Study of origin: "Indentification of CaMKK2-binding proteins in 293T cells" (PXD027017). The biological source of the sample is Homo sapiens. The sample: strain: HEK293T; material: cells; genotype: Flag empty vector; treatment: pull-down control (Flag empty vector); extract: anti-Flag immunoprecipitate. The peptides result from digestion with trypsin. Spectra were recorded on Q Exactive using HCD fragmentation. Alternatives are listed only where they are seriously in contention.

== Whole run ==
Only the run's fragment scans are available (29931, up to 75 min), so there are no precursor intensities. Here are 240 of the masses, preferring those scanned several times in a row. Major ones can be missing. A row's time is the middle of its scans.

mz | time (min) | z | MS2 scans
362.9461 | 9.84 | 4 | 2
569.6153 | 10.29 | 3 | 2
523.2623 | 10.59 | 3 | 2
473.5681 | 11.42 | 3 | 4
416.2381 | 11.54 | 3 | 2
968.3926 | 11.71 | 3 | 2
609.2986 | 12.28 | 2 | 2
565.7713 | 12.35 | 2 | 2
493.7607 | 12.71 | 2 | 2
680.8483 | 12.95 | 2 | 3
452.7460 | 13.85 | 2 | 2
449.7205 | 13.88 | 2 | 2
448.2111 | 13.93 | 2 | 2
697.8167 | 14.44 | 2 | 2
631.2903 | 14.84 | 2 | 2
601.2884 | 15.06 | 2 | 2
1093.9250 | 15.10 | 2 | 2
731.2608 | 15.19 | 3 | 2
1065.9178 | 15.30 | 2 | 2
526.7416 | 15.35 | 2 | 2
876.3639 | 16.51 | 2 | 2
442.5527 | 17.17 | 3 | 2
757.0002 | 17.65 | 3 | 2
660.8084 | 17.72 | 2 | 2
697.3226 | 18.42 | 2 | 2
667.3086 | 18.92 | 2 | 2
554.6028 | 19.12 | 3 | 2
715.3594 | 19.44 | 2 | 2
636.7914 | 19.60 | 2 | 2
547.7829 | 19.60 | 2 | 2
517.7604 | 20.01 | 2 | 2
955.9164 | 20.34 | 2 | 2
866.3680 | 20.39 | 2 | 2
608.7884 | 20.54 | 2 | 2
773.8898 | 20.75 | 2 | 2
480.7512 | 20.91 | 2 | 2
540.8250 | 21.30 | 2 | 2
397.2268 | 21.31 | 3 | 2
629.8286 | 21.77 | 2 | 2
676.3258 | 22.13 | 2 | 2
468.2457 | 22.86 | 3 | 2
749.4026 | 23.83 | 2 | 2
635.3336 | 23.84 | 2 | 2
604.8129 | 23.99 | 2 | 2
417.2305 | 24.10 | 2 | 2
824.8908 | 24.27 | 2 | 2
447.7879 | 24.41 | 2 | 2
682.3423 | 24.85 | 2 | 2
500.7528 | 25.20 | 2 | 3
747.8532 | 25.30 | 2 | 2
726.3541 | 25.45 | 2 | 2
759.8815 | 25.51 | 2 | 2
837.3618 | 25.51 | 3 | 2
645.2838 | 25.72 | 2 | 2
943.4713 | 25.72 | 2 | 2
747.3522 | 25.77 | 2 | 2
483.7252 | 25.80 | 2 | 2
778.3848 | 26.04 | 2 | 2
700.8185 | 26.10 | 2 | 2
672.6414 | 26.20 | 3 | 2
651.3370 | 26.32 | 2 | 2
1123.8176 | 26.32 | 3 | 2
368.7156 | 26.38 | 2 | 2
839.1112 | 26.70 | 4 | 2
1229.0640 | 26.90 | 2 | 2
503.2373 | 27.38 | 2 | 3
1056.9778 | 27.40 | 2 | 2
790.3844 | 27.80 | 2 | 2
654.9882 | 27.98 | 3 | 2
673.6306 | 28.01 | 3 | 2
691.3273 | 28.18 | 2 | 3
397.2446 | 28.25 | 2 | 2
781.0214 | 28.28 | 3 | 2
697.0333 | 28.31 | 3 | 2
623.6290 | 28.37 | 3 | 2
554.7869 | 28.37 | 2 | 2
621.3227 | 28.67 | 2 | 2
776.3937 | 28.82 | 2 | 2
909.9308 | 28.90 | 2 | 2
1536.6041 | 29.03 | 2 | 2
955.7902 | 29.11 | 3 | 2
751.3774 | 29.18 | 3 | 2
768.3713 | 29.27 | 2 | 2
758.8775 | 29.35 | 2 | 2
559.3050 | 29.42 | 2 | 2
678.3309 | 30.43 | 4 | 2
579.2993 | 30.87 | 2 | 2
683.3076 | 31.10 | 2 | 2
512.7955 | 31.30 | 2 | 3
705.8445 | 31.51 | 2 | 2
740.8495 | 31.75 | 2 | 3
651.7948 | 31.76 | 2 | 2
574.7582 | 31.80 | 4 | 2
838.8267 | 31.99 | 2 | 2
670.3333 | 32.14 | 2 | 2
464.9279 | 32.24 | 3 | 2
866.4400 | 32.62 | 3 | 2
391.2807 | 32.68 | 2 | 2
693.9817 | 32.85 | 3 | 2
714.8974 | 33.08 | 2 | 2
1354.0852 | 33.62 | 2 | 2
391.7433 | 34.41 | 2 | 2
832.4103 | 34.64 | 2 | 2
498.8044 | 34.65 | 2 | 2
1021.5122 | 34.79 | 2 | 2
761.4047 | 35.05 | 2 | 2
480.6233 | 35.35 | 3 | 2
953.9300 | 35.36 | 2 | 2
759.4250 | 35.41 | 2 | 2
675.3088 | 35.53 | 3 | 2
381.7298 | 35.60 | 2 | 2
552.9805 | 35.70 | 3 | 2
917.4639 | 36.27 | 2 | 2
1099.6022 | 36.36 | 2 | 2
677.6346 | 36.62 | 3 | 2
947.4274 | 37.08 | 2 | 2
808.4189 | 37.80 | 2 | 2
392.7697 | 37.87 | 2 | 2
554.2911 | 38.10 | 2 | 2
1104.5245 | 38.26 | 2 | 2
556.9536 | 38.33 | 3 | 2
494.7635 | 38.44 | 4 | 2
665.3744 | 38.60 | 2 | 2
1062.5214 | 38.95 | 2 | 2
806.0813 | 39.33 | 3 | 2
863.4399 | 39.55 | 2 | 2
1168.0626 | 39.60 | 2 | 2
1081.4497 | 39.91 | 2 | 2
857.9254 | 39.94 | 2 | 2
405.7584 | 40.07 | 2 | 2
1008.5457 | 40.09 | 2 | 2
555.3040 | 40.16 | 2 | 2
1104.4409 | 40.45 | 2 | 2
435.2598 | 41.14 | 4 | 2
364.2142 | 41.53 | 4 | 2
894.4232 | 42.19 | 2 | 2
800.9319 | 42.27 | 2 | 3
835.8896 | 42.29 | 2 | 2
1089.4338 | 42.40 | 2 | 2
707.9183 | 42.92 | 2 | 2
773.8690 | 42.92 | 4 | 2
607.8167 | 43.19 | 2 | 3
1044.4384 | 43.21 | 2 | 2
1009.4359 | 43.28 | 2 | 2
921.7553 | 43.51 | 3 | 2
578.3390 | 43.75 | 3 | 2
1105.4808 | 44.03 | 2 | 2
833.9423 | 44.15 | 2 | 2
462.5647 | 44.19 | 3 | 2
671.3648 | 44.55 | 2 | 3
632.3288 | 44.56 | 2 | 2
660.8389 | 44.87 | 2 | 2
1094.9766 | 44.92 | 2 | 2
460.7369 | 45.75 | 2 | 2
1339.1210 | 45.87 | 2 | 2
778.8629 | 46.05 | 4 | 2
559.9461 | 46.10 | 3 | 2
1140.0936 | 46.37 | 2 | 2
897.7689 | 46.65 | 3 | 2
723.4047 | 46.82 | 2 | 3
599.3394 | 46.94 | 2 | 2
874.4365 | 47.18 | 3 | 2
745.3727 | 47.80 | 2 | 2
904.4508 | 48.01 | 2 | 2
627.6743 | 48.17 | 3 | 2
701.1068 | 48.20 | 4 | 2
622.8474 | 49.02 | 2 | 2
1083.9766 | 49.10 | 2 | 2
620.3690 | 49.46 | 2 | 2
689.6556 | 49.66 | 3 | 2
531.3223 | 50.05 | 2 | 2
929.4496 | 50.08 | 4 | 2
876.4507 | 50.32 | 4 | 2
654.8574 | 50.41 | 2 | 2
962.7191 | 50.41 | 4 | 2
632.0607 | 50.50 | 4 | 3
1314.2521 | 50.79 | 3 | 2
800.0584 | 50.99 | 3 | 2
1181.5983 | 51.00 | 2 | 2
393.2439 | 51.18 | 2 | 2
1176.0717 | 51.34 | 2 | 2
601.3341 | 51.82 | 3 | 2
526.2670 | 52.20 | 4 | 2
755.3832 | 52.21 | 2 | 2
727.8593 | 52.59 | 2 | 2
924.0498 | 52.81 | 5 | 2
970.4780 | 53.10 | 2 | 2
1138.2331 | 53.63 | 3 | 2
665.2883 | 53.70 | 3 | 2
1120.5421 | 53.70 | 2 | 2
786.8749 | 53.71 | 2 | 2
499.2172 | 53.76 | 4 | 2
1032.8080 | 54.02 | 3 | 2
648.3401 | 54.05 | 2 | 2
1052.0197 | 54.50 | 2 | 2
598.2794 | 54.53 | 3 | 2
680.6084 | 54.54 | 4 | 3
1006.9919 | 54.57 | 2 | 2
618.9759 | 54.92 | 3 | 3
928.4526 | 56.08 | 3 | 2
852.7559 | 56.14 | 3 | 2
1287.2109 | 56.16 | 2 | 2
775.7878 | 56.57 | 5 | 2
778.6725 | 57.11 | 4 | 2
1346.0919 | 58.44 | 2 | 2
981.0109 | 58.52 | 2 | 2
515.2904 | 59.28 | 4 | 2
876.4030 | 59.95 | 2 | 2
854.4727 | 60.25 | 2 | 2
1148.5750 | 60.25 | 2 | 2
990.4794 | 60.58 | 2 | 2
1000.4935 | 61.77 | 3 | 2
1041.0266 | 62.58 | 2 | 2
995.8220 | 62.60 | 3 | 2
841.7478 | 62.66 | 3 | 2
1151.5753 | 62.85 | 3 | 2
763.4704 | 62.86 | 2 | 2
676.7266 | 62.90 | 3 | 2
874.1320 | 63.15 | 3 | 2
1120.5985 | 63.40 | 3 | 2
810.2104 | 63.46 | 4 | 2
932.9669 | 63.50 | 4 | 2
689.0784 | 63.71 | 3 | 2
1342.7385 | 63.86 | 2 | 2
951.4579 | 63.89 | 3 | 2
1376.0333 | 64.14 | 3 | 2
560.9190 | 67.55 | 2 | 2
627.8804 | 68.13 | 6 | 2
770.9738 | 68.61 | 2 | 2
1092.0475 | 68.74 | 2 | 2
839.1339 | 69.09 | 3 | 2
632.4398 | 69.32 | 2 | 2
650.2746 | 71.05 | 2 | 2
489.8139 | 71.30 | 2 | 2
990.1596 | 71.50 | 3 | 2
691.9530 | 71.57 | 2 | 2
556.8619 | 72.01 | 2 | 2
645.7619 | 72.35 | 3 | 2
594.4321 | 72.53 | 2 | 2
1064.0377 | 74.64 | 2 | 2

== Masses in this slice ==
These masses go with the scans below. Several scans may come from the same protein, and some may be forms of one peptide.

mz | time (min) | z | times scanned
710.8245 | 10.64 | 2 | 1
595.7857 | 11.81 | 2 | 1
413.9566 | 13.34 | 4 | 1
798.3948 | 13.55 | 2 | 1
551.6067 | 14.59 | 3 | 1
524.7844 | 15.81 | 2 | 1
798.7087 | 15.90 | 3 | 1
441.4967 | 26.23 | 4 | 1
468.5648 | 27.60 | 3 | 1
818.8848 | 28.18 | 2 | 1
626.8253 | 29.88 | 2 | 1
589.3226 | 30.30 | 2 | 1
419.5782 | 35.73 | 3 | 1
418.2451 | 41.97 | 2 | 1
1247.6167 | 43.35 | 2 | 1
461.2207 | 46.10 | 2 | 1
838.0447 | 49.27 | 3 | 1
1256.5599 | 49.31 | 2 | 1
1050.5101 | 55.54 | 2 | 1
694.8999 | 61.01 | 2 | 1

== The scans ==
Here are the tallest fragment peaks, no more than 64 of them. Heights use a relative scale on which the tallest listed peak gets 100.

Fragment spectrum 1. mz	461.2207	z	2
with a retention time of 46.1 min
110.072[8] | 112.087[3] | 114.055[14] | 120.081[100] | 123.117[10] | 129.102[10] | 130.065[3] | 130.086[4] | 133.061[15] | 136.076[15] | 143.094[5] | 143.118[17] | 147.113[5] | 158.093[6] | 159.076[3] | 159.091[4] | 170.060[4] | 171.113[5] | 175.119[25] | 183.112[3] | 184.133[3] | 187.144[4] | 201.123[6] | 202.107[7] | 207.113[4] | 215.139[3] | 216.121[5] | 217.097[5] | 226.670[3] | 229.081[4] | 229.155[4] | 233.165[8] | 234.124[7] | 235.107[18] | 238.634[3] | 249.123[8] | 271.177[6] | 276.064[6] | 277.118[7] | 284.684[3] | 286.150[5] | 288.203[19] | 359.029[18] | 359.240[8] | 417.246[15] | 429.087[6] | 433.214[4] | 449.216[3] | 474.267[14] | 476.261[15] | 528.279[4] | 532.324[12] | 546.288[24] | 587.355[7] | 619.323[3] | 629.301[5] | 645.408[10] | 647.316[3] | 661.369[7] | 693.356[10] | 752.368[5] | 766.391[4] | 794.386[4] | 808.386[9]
Call: [+42.0106]-ADFEELR
Probability: 99%
Matched peaks: 120.081 -> imm. F, 175.119 -> y1, 546.288 -> y4, 288.203 -> y2, 417.246 -> y3, 114.055 -> b1, 693.356 -> y5, 808.386 -> y6, 158.093 -> y1-NH3, 271.177 -> y2-NH3, 528.279 -> y4-H2O, 229.081 -> b2, 112.087 -> imm. R-NH3

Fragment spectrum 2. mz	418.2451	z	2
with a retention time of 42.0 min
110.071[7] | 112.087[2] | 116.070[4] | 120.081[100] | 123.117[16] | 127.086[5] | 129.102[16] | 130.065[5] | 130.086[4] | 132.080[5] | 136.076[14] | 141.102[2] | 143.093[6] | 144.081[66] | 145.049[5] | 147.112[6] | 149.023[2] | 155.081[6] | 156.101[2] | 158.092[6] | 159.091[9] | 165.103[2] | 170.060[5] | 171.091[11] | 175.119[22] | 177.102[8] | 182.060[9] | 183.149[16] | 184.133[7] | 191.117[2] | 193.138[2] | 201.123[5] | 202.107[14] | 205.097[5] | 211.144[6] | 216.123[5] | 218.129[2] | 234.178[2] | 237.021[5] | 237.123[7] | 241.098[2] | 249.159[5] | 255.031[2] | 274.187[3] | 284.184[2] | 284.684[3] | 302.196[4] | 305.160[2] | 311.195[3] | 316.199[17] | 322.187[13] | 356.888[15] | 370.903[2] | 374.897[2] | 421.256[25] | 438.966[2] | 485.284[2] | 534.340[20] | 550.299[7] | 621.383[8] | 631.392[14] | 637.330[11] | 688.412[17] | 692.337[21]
Call: FGPLFVR
Probability: 99%
Matched peaks: 120.081 -> imm. F, 421.256 -> y3, 175.119 -> y1, 534.340 -> y4, 688.412 -> y6, 316.199 -> y5 2+, 631.392 -> y5, 177.102 -> a2, 158.092 -> y1-NH3, 205.097 -> b2, 274.187 -> y2, 112.087 -> imm. R-NH3

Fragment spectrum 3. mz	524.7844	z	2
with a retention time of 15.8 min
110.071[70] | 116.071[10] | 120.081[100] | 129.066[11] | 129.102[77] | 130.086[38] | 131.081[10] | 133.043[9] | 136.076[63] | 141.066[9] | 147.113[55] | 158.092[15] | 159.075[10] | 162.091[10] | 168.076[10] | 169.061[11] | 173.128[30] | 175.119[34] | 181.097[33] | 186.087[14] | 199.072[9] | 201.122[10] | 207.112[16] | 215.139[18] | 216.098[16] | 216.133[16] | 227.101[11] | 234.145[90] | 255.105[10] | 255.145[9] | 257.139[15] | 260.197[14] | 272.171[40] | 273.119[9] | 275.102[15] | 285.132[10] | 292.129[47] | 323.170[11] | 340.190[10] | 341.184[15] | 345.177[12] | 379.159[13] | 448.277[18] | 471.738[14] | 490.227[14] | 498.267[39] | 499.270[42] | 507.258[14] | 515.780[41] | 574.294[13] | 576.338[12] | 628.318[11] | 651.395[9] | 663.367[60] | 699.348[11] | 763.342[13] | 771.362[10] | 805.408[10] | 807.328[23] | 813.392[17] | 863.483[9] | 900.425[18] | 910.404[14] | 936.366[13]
Call: QGSLSQSTLK
Probability: 99%
Matched peaks: 129.102 -> y1-H2O, 663.367 -> y6, 147.113 -> y1, 515.780 -> prec-H2O 2+, 130.086 -> y1-NH3, 448.277 -> y4, 158.092 -> a2, 186.087 -> b2, 260.197 -> y2, 345.177 -> GSLS internal, 576.338 -> y5, 169.061 -> b2-NH3, 168.076 -> b2-H2O, 771.362 -> b8-H2O, 863.483 -> y8, 273.119 -> b3

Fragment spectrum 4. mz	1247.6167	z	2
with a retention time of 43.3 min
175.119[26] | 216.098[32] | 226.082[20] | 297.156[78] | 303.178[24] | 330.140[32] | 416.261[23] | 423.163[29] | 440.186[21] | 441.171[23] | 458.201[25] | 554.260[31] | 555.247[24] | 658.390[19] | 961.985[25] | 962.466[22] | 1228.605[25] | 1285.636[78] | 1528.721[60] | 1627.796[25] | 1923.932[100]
Call: QNSQLPAQVQN[+0.9840]GPSQEELEIQR
Probability: 98%
Matched peaks: 1923.932 -> y17, 1285.636 -> y11, 297.156 -> PAQ internal, 1528.721 -> y13, 216.098 -> SQ internal, 330.140 -> b3, 554.260 -> b5-NH3, 175.119 -> y1, 1627.796 -> y14, 1228.605 -> y10, 458.201 -> b4, 303.178 -> y2, 441.171 -> b4-NH3, 416.261 -> y3, 962.466 -> y17 2+, 440.186 -> b4-H2O, 226.082 -> b2-NH3, 658.390 -> y5

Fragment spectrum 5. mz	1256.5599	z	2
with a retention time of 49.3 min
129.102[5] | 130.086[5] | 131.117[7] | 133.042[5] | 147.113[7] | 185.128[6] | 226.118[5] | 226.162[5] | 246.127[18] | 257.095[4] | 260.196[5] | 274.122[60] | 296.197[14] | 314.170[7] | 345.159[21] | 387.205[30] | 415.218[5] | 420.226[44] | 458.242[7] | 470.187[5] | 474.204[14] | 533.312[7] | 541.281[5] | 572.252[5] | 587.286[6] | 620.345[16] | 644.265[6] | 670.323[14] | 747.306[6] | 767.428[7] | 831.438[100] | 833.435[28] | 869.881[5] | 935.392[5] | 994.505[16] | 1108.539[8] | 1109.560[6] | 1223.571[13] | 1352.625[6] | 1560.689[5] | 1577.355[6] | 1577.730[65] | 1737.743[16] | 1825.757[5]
Call: LC[+57.0215]LAETSC[+57.0215]PQEDNYPNSLC[+57.0215]IK
Probability: 99%
Matched peaks: 831.438 -> y7, 1577.730 -> y13, 274.122 -> b2, 420.226 -> y3, 387.205 -> b3, 345.159 -> C[+57.0215]LA internal, 246.127 -> a2, 994.505 -> y8, 620.345 -> y5, 1737.743 -> y14, 474.204 -> C[+57.0215]LAE internal, 670.323 -> b6-H2O, 1223.571 -> y10, 1108.539 -> y9, 458.242 -> b4, 533.312 -> y4, 314.170 -> LAE internal, 147.113 -> y1, 587.286 -> b5, 1352.625 -> y11, 185.128 -> LA internal, 572.252 -> PNSLC[+57.0215] internal, 470.187 -> PQED internal, 935.392 -> b8, 1560.689 -> y13-NH3, 129.102 -> y1-H2O, 130.086 -> y1-NH3, 415.218 -> LAET internal, 226.118 -> PQ internal, 260.196 -> y2, 133.042 -> imm. C(cam)

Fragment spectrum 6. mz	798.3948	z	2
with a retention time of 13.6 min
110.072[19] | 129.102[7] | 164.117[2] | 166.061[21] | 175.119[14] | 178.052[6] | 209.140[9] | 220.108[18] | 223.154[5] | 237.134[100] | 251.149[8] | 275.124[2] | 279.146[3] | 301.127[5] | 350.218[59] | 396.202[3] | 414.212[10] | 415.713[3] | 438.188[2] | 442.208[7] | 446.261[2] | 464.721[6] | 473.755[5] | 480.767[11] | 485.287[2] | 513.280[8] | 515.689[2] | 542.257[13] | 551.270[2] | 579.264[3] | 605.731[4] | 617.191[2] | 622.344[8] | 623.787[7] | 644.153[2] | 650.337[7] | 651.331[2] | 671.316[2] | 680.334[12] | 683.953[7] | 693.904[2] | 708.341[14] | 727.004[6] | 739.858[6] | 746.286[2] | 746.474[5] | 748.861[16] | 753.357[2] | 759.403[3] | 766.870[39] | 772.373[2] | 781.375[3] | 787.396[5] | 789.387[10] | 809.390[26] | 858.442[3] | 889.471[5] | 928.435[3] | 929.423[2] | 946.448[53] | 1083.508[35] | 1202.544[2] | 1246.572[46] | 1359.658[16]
Call: VHIYHHTGNNTFR
Probability: 99%
Matched peaks: 237.134 -> b2, 350.218 -> b3, 946.448 -> y8, 1246.572 -> y10, 1083.508 -> y9, 809.390 -> y7, 110.072 -> imm. H, 1359.658 -> y11, 748.861 -> y12 2+, 175.119 -> y1, 708.341 -> y6, 542.257 -> y9 2+, 680.334 -> y11 2+, 789.387 -> prec-H2O 2+, 414.212 -> HIY internal, 209.140 -> a2, 622.344 -> a5, 513.280 -> b4, 251.149 -> HI internal, 650.337 -> b5, 623.787 -> y10 2+, 739.858 -> y12-H2O 2+, 464.721 -> y8-H2O 2+, 223.154 -> HI-CO internal, 301.127 -> YH internal, 787.396 -> b6, 759.403 -> a6, 928.435 -> y8-H2O, 485.287 -> a4, 275.124 -> HH internal, 929.423 -> y8-NH3, 551.270 -> HIYH internal, 438.188 -> YHH internal

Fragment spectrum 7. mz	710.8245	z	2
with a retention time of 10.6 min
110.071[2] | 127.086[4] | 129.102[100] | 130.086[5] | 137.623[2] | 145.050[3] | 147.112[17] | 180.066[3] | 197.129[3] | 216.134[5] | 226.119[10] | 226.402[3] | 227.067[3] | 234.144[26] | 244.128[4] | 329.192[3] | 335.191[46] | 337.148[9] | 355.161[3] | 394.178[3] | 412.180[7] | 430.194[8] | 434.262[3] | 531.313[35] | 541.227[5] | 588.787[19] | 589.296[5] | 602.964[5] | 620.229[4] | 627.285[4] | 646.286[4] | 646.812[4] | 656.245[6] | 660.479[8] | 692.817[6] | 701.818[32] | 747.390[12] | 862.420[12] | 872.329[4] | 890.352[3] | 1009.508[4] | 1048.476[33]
Call: EDKGEDSEPVTSK
Probability: 99%
Matched peaks: 129.102 -> y1-H2O, 335.191 -> y3, 531.313 -> y5, 1048.476 -> y10, 701.818 -> prec-H2O 2+, 234.144 -> y2, 588.787 -> y11 2+, 147.112 -> y1, 862.420 -> y8, 747.390 -> y7, 430.194 -> b4, 412.180 -> b4-H2O, 656.245 -> b6-H2O, 216.134 -> y2-H2O, 541.227 -> b5-H2O, 130.086 -> y1-NH3, 872.329 -> b8-H2O, 244.128 -> DK internal, 355.161 -> b3-H2O, 434.262 -> y4, 197.129 -> PV internal, 227.067 -> b2-H2O

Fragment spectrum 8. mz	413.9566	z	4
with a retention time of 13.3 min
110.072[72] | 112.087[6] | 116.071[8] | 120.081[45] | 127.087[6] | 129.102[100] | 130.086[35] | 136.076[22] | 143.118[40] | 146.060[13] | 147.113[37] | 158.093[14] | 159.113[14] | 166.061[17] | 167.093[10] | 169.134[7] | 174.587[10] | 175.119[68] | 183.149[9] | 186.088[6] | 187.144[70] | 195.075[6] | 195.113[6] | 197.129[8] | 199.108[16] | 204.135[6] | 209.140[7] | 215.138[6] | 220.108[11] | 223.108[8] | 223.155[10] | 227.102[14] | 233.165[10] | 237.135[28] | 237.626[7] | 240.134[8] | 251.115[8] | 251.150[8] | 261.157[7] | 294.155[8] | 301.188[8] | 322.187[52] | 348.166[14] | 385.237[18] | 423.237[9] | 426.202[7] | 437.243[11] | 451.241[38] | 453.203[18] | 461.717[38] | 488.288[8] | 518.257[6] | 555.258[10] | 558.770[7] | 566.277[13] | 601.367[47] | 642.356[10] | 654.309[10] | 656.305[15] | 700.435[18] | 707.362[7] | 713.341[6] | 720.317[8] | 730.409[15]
Call: VHIYH[+57.0215]HTGNNTFR
Probability: 40%
Alternative assignments: [+57.0215]-VHIYHHTGNNTFR [15%]; VHIYHH[+57.0215]TGNNTFR [10%]
The peaks do not settle the modification site.
Matched peaks (best match): 110.072 -> imm. H, 175.119 -> y1, 322.187 -> y2, 120.081 -> imm. F, 237.135 -> b2, 136.076 -> imm. Y, 158.093 -> y1-NH3, 423.237 -> y3, 707.362 -> b5, 209.140 -> a2, 558.770 -> b9 2+, 112.087 -> imm. R-NH3

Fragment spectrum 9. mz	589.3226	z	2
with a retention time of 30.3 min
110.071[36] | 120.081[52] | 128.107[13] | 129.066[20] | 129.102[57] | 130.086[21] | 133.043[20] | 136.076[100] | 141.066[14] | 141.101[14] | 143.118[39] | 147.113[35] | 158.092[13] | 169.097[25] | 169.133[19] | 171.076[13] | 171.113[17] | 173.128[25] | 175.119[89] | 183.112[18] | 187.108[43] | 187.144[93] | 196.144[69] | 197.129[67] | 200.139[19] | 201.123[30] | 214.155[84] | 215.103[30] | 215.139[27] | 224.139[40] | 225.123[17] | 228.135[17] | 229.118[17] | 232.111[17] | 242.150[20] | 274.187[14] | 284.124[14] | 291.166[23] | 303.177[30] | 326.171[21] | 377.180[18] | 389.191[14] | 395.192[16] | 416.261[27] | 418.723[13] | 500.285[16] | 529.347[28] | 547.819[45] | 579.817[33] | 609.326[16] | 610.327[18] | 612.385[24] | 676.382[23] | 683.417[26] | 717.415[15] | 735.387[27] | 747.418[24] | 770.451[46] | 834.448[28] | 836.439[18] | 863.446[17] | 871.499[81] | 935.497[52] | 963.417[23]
Call: QLTSAM[+15.9949]LLQR selected as M+1
Probability: 99%
Matched peaks: 175.119 -> y1, 214.155 -> a2, 871.499 -> y8-CH4SO, 935.497 -> y8, 770.451 -> y7-CH4SO, 224.139 -> b2-H2O, 579.817 -> prec-H2O 2+, 303.177 -> y2, 529.347 -> y4, 834.448 -> y7, 416.261 -> y3, 683.417 -> y6-CH4SO, 747.418 -> y6, 612.385 -> y5-CH4SO, 676.382 -> y5, 326.171 -> b3-NH3, 242.150 -> b2, 225.123 -> b2-NH3, 158.092 -> y1-NH3

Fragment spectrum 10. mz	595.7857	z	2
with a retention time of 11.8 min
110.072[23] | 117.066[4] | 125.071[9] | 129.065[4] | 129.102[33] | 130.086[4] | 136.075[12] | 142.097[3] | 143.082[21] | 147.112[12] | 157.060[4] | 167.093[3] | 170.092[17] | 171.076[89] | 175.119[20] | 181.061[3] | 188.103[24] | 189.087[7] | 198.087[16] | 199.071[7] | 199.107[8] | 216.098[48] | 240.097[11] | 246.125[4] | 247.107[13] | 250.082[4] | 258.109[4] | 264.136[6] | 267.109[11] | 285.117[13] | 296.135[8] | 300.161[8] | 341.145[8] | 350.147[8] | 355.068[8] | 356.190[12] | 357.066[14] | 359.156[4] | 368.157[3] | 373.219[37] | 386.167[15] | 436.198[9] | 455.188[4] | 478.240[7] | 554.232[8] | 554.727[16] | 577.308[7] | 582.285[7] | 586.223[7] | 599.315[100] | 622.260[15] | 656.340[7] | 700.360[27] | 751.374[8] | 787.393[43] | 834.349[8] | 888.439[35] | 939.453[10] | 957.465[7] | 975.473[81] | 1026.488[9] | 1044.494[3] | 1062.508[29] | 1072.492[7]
Call: [+57.0215]-ASSTSTPEPTR
Probability: 85%
Matched peaks: 599.315 -> y5, 171.076 -> ST-H2O internal, 975.473 -> y9, 216.098 -> b2, 787.393 -> y7, 373.219 -> y3, 888.439 -> y8, 1062.508 -> y10, 700.360 -> y6, 188.103 -> a2, 175.119 -> y1, 198.087 -> b2-H2O, 386.167 -> b4-H2O, 285.117 -> b3-H2O, 356.190 -> y3-NH3, 300.161 -> y5 2+, 199.107 -> TP internal, 957.465 -> y9-H2O, 189.087 -> ST internal, 582.285 -> y5-NH3, 129.065 -> b1, 1044.494 -> y10-H2O

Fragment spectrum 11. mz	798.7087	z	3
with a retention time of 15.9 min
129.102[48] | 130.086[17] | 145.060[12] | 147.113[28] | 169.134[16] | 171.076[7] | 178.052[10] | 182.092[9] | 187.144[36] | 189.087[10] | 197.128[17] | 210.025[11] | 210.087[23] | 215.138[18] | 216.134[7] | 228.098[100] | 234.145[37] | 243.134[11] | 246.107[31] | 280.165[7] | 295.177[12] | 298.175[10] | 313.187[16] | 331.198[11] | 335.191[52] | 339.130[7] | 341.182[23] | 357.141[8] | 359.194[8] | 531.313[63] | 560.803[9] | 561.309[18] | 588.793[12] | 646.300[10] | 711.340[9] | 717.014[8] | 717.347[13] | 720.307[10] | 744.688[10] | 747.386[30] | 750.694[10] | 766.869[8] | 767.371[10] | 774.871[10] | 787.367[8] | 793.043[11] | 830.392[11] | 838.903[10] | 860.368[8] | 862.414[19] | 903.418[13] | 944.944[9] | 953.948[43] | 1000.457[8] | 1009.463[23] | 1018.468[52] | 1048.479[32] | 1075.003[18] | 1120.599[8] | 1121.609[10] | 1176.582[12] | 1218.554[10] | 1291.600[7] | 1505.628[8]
Against scan 7, the neutral mass is about 973.47 Da heavier. The peaks in common include scan 7's y1, y2, y3, y5, y7, y8, y10 and y11 2+.
Call: GSTIETEQKEDKGEDSEPVTSK
Probability: 99%
Matched peaks: 228.098 -> b3-H2O, 531.313 -> y5, 1018.468 -> y18 2+, 335.191 -> y3, 129.102 -> y1-H2O, 953.948 -> y17 2+, 234.145 -> y2, 187.144 -> TI-CO internal, 1048.479 -> y10, 246.107 -> b3, 747.386 -> y7, 147.113 -> y1, 1009.463 -> y18-H2O 2+, 341.182 -> b4-H2O, 862.414 -> y8, 1075.003 -> y19 2+, 215.138 -> TI internal, 130.086 -> y1-NH3, 197.128 -> PV internal, 169.134 -> PV-CO internal, 903.418 -> y16 2+, 717.347 -> y19 3+ 13C, 588.793 -> y11 2+, 1176.582 -> y11, 145.060 -> b2, 331.198 -> a4, 830.392 -> y15-NH3 2+, 243.134 -> IE internal, 793.043 -> prec-NH3 3+, 189.087 -> ST internal, 646.300 -> y12 2+, 298.175 -> PVT internal, 774.871 -> y14 2+, 750.694 -> y20 3+, 838.903 -> y15 2+, 1218.554 -> b11, 944.944 -> y17-H2O 2+, 359.194 -> b4, 717.014 -> y19 3+, 216.134 -> y2-H2O, 280.165 -> PVT-H2O internal, 171.076 -> ST-H2O internal, 1291.600 -> y12

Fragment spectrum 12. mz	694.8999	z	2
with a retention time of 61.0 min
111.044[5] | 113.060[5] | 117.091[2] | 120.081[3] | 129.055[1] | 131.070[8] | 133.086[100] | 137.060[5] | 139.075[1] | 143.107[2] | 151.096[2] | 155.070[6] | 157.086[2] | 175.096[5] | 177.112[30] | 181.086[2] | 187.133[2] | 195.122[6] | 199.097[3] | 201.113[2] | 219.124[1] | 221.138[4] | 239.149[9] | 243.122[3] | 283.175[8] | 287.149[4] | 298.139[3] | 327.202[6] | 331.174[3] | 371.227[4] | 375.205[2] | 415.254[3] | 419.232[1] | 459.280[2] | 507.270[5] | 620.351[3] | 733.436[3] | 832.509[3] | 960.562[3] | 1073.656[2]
Call: VSELQVLLGFAGR
Probability: 90%
Matched peaks: 507.270 -> y5, 832.509 -> y8, 733.436 -> y7, 960.562 -> y9, 120.081 -> imm. F, 620.351 -> y6, 298.139 -> b3-H2O, 1073.656 -> y10

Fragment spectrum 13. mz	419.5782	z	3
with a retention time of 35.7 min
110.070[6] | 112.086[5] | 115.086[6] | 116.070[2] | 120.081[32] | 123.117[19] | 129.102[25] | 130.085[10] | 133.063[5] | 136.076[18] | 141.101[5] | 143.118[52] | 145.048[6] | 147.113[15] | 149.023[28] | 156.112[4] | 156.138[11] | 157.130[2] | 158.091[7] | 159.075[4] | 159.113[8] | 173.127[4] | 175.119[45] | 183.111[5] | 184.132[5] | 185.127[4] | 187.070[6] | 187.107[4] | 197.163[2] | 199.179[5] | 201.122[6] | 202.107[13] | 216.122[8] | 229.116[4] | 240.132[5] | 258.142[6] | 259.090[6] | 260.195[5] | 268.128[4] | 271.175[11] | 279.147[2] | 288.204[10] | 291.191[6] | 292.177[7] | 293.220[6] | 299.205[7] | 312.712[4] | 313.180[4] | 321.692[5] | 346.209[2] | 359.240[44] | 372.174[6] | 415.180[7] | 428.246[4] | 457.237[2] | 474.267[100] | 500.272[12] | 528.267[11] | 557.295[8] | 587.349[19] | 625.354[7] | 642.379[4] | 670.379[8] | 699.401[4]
Call: [+57.0215]-LKEELIDAIR
Probability: 55%
Alternative assignments: LK[+57.0215]EELIDAIR [15%]
The peaks do not settle the modification site.
Matched peaks (best match): 474.267 -> y4, 143.118 -> a1, 175.119 -> y1, 359.240 -> y3, 587.349 -> y5, 500.272 -> KEEL internal, 271.175 -> y2-NH3, 288.204 -> y2, 670.379 -> b5, 557.295 -> b4, 299.205 -> b2, 158.091 -> y1-NH3, 187.070 -> DA internal, 259.090 -> EE internal, 372.174 -> EEL internal, 258.142 -> KE internal, 201.122 -> ID-CO internal, 141.101 -> b2-H2O 2+, 240.132 -> KE-H2O internal, 112.086 -> imm. R-NH3, 229.116 -> ID internal, 185.127 -> AI internal, 428.246 -> b3, 642.379 -> a5, 159.075 -> DA-CO internal, 279.147 -> b4 2+, 457.237 -> y4-NH3

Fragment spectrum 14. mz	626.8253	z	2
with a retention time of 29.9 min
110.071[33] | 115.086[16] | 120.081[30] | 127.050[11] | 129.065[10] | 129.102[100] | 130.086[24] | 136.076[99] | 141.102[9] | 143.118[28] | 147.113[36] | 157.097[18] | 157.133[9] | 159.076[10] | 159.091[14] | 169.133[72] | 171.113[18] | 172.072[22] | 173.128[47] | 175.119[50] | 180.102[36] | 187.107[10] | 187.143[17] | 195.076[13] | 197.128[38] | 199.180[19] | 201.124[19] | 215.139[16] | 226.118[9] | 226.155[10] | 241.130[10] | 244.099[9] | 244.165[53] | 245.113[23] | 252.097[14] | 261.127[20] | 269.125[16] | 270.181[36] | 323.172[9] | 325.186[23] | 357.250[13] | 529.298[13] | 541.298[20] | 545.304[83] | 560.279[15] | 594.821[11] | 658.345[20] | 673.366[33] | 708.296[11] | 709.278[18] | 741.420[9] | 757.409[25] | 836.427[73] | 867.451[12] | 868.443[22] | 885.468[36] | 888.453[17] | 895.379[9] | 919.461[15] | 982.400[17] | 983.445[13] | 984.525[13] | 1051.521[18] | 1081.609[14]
Call: GVLM[+15.9949]YQPSSVR
Probability: 90%
Matched peaks: 129.102 -> a2, 136.076 -> imm. Y, 545.304 -> y5, 836.427 -> y7, 175.119 -> y1, 270.181 -> b3, 673.366 -> y6, 157.097 -> b2, 919.461 -> y8-CH4SO, 594.821 -> prec-CH4SO 2+

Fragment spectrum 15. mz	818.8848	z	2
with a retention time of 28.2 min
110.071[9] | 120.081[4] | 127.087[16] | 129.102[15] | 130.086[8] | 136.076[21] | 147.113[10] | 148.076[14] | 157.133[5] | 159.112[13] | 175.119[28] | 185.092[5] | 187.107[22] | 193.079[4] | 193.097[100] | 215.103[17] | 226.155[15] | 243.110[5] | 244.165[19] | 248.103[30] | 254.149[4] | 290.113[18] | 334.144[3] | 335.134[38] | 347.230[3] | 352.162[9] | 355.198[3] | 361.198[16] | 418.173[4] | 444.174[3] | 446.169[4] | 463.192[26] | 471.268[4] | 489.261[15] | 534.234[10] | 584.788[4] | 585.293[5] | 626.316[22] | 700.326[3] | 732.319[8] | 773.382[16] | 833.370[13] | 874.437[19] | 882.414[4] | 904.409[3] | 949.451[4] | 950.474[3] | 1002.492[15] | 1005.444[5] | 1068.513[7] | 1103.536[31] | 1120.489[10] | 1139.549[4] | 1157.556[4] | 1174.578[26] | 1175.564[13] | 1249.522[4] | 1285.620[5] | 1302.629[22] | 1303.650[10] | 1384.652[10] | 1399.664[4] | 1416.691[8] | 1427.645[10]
Call: [+57.0215]-YNQATQTFHQWR
Probability: 85%
Matched peaks: 193.097 -> a1, 335.134 -> b2, 1103.536 -> y8, 175.119 -> y1, 463.192 -> b3, 1174.578 -> y9, 1302.629 -> y10, 626.316 -> y4, 136.076 -> imm. Y, 874.437 -> y6, 361.198 -> y2, 773.382 -> y5, 489.261 -> y3, 1002.492 -> y7, 534.234 -> b4, 110.071 -> imm. H, 1416.691 -> y11, 243.110 -> NQ internal, 1285.620 -> y10-NH3, 446.169 -> b3-NH3, 120.081 -> imm. F, 1399.664 -> y11-NH3, 1157.556 -> y9-NH3, 700.326 -> y11-NH3 2+

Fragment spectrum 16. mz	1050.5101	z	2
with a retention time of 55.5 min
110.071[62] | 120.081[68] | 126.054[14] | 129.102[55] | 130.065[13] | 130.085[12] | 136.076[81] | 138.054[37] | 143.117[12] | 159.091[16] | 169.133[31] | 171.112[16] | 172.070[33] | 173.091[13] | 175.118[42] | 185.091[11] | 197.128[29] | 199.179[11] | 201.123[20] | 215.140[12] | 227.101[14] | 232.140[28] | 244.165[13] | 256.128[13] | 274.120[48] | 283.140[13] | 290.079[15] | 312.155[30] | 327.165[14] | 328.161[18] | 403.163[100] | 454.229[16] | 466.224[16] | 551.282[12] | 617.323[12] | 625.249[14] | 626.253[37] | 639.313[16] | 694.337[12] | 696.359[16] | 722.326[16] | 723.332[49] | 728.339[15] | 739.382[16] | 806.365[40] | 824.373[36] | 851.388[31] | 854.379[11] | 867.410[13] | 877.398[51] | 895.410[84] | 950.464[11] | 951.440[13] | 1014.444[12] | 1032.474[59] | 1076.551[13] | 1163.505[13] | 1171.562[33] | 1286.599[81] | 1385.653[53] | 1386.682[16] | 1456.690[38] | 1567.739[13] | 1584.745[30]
Call: IC[+57.0215]EIQAVDC[+57.0215]TTISSFTVR
Probability: 99%
Matched peaks: 403.163 -> b3, 1286.599 -> y11, 120.081 -> imm. F, 1385.653 -> y12, 274.120 -> b2, 175.118 -> y1, 1456.690 -> y13, 1171.562 -> y10, 1584.745 -> y14, 696.359 -> y6, 1567.739 -> y14-NH3

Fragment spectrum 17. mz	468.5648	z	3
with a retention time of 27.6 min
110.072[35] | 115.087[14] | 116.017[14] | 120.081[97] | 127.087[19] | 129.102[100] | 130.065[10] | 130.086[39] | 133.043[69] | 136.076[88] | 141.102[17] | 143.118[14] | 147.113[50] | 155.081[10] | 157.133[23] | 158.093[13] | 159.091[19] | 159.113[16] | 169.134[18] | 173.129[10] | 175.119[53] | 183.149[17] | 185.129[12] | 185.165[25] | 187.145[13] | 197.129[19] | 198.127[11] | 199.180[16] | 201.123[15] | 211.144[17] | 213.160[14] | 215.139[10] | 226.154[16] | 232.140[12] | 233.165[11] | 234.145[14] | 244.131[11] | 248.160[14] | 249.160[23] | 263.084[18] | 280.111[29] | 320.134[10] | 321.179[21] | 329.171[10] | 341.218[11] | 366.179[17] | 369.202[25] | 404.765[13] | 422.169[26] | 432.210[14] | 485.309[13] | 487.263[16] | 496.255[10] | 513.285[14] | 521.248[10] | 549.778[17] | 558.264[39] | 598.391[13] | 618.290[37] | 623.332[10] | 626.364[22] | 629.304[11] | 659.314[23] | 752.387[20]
Call: KPTWIC[+57.0215]PVC[+57.0215]DK
Probability: 99%
Matched peaks: 129.102 -> y1-H2O, 133.043 -> imm. C(cam), 147.113 -> y1, 130.086 -> y1-NH3, 618.290 -> y5, 422.169 -> y3, 626.364 -> b5, 159.091 -> imm. W, 226.154 -> b2, 513.285 -> b4, 244.131 -> y2-H2O, 496.255 -> b4-NH3

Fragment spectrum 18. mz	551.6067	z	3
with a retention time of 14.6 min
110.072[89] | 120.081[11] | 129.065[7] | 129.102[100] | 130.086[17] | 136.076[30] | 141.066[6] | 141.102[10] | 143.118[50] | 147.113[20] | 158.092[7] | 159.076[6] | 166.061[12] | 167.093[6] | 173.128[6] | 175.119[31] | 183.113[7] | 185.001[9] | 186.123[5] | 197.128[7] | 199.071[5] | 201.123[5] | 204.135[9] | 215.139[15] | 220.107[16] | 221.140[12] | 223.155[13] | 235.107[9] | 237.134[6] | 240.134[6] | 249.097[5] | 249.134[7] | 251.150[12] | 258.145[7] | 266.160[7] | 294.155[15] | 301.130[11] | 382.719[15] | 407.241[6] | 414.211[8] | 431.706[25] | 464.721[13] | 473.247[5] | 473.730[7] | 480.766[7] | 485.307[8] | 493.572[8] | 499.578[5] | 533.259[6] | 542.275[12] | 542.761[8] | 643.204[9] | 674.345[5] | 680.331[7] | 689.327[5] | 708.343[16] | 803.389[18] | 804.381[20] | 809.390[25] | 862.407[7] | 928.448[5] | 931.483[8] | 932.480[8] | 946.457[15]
Call: [+57.0215]-VHIYHHTGNNTFR
Probability: 45%
Alternative assignments: VH[+57.0215]IYHHTGNNTFR [25%]
The peaks do not settle the modification site.
Matched peaks (best match): 129.102 -> a1, 110.072 -> imm. H, 175.119 -> y1, 136.076 -> imm. Y, 809.390 -> y7, 708.343 -> y6, 294.155 -> b2, 946.457 -> y8, 464.721 -> y8-H2O 2+, 223.155 -> HI-CO internal, 251.150 -> HI internal, 120.081 -> imm. F, 301.130 -> YH internal, 414.211 -> HIY internal, 158.092 -> y1-NH3, 680.331 -> y11 2+, 473.730 -> y8 2+, 266.160 -> a2, 159.076 -> TG internal, 141.066 -> TG-H2O internal, 533.259 -> y9-H2O 2+, 407.241 -> b3, 928.448 -> y8-H2O, 499.578 -> y12 3+

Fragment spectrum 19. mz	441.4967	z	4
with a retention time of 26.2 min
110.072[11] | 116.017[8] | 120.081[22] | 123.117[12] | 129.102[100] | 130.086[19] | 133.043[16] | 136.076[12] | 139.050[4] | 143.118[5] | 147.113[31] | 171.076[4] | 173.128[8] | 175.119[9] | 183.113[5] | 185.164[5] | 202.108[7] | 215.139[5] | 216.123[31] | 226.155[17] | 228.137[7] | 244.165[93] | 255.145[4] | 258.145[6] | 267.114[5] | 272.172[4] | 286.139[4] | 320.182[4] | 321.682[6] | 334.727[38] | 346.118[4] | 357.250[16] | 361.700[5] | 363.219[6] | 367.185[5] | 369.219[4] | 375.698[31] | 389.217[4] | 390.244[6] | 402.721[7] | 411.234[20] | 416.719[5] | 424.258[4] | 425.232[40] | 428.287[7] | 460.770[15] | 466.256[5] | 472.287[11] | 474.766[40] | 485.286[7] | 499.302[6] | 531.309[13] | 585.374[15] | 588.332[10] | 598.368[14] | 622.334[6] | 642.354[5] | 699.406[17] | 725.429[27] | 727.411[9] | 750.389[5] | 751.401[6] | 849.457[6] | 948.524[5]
Call: KIQDHQVVINC[+57.0215]AIPK
Probability: 99%
Matched peaks: 129.102 -> y1-H2O, 244.165 -> y2, 425.232 -> b7 2+, 474.766 -> b8 2+, 375.698 -> b6 2+, 147.113 -> y1, 130.086 -> y1-NH3, 226.155 -> y2-H2O, 133.043 -> imm. C(cam), 357.250 -> y3, 531.309 -> b9 2+, 110.072 -> imm. H, 588.332 -> b10 2+, 428.287 -> y4, 622.334 -> b5, 849.457 -> b7, 751.401 -> b13-H2O 2+, 750.389 -> b6, 416.719 -> b7-NH3 2+, 948.524 -> b8, 367.185 -> b6-NH3 2+, 466.256 -> b8-NH3 2+, 346.118 -> NC[+57.0215]A internal

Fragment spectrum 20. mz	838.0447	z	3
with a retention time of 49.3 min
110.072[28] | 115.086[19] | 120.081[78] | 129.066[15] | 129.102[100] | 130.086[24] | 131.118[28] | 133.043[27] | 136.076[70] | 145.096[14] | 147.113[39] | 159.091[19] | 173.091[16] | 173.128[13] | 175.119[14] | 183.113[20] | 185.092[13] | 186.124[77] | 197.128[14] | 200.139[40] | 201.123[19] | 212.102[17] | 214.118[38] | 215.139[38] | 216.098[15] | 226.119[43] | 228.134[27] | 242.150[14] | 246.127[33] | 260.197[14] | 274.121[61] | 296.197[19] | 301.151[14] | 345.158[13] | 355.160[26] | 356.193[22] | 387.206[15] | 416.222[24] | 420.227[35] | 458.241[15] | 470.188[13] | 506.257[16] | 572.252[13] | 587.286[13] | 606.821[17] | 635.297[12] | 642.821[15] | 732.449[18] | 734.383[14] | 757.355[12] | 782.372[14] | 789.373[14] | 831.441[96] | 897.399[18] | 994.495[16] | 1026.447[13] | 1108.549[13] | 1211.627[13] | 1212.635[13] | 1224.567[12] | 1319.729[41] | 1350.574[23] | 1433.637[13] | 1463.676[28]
Same neutral mass as scan 5, at another charge and at about the same time. Recurring here: scan 5's b4, b5, y1, y2, y3, y7, y8 and y9.
Call: LC[+57.0215]LAETSC[+57.0215]PQEDNYPNSLC[+57.0215]IK
Probability: 99%
Matched peaks: 129.102 -> y1-H2O, 831.441 -> y7, 136.076 -> imm. Y, 274.121 -> b2, 147.113 -> y1, 420.227 -> y3, 246.127 -> a2, 133.043 -> imm. C(cam), 355.160 -> PQE internal, 130.086 -> y1-NH3, 416.222 -> y7 2+, 994.495 -> y8, 387.206 -> b3, 458.241 -> b4, 789.373 -> y13 2+, 260.197 -> y2, 734.383 -> y6, 345.158 -> C[+57.0215]LA internal, 470.188 -> PQED internal, 572.252 -> PNSLC[+57.0215] internal, 587.286 -> b5, 1108.549 -> y9, 757.355 -> b7-H2O

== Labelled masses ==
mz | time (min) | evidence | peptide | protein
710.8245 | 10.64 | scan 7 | EDKGEDSEPVTSK | ENAH
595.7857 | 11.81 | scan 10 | [+57.0215]-ASSTSTPEPTR | ENAH
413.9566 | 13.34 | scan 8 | VHIYH[+57.0215]HTGNNTFR (only a guess) | ENAH, if the peptide is right
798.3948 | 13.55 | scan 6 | VHIYHHTGNNTFR | ENAH
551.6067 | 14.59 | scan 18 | [+57.0215]-VHIYHHTGNNTFR (only a guess) | ENAH, if the peptide is right
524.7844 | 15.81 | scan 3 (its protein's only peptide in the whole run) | QGSLSQSTLK | DDX11 (or a close relative) (rests on one peptide)
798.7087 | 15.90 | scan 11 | GSTIETEQKEDKGEDSEPVTSK | ENAH
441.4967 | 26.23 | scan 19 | KIQDHQVVINC[+57.0215]AIPK | ENAH
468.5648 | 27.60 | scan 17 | KPTWIC[+57.0215]PVC[+57.0215]DK | PIAS2
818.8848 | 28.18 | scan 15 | [+57.0215]-YNQATQTFHQWR | ENAH
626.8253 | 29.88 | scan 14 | GVLM[+15.9949]YQPSSVR | PIAS2
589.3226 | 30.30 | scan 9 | QLTSAM[+15.9949]LLQR selected as M+1 | PIAS2
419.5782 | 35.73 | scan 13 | [+57.0215]-LKEELIDAIR (uncertain) | ENAH, if the peptide is right
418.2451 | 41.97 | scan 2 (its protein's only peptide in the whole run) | FGPLFVR | PTCD2 (rests on one peptide)
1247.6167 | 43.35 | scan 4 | QNSQLPAQVQN[+0.9840]GPSQEELEIQR | ENAH
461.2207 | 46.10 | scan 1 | [+42.0106]-ADFEELR | PIAS2 (or a close relative)
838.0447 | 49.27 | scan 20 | LC[+57.0215]LAETSC[+57.0215]PQEDNYPNSLC[+57.0215]IK | PIAS2
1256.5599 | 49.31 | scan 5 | LC[+57.0215]LAETSC[+57.0215]PQEDNYPNSLC[+57.0215]IK | PIAS2
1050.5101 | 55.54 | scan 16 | IC[+57.0215]EIQAVDC[+57.0215]TTISSFTVR | KCTD3
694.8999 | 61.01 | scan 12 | VSELQVLLGFAGR | PIAS2 (or a close relative)

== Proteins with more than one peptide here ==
- Scans 1, 5, 9, 12, 14, 17 and 20: 6 peptides of E3 SUMO-protein ligase PIAS2 (PIAS2, O75928). These scans cover residues 2-8, 16-28, 213-233, 298-307, 380-390 and 503-513 of its 621 residues. 2 of the peptides could also come from a close relative.
- Scans 4, 6, 7, 10, 11, 15 and 19: 7 peptides of Protein enabled homolog (ENAH, Q8N8S7). These scans cover residues 35-47, 52-66, 70-81, 123-144 and 462-494 of its 591 residues. Scans 8, 13 and 18 may belong here too.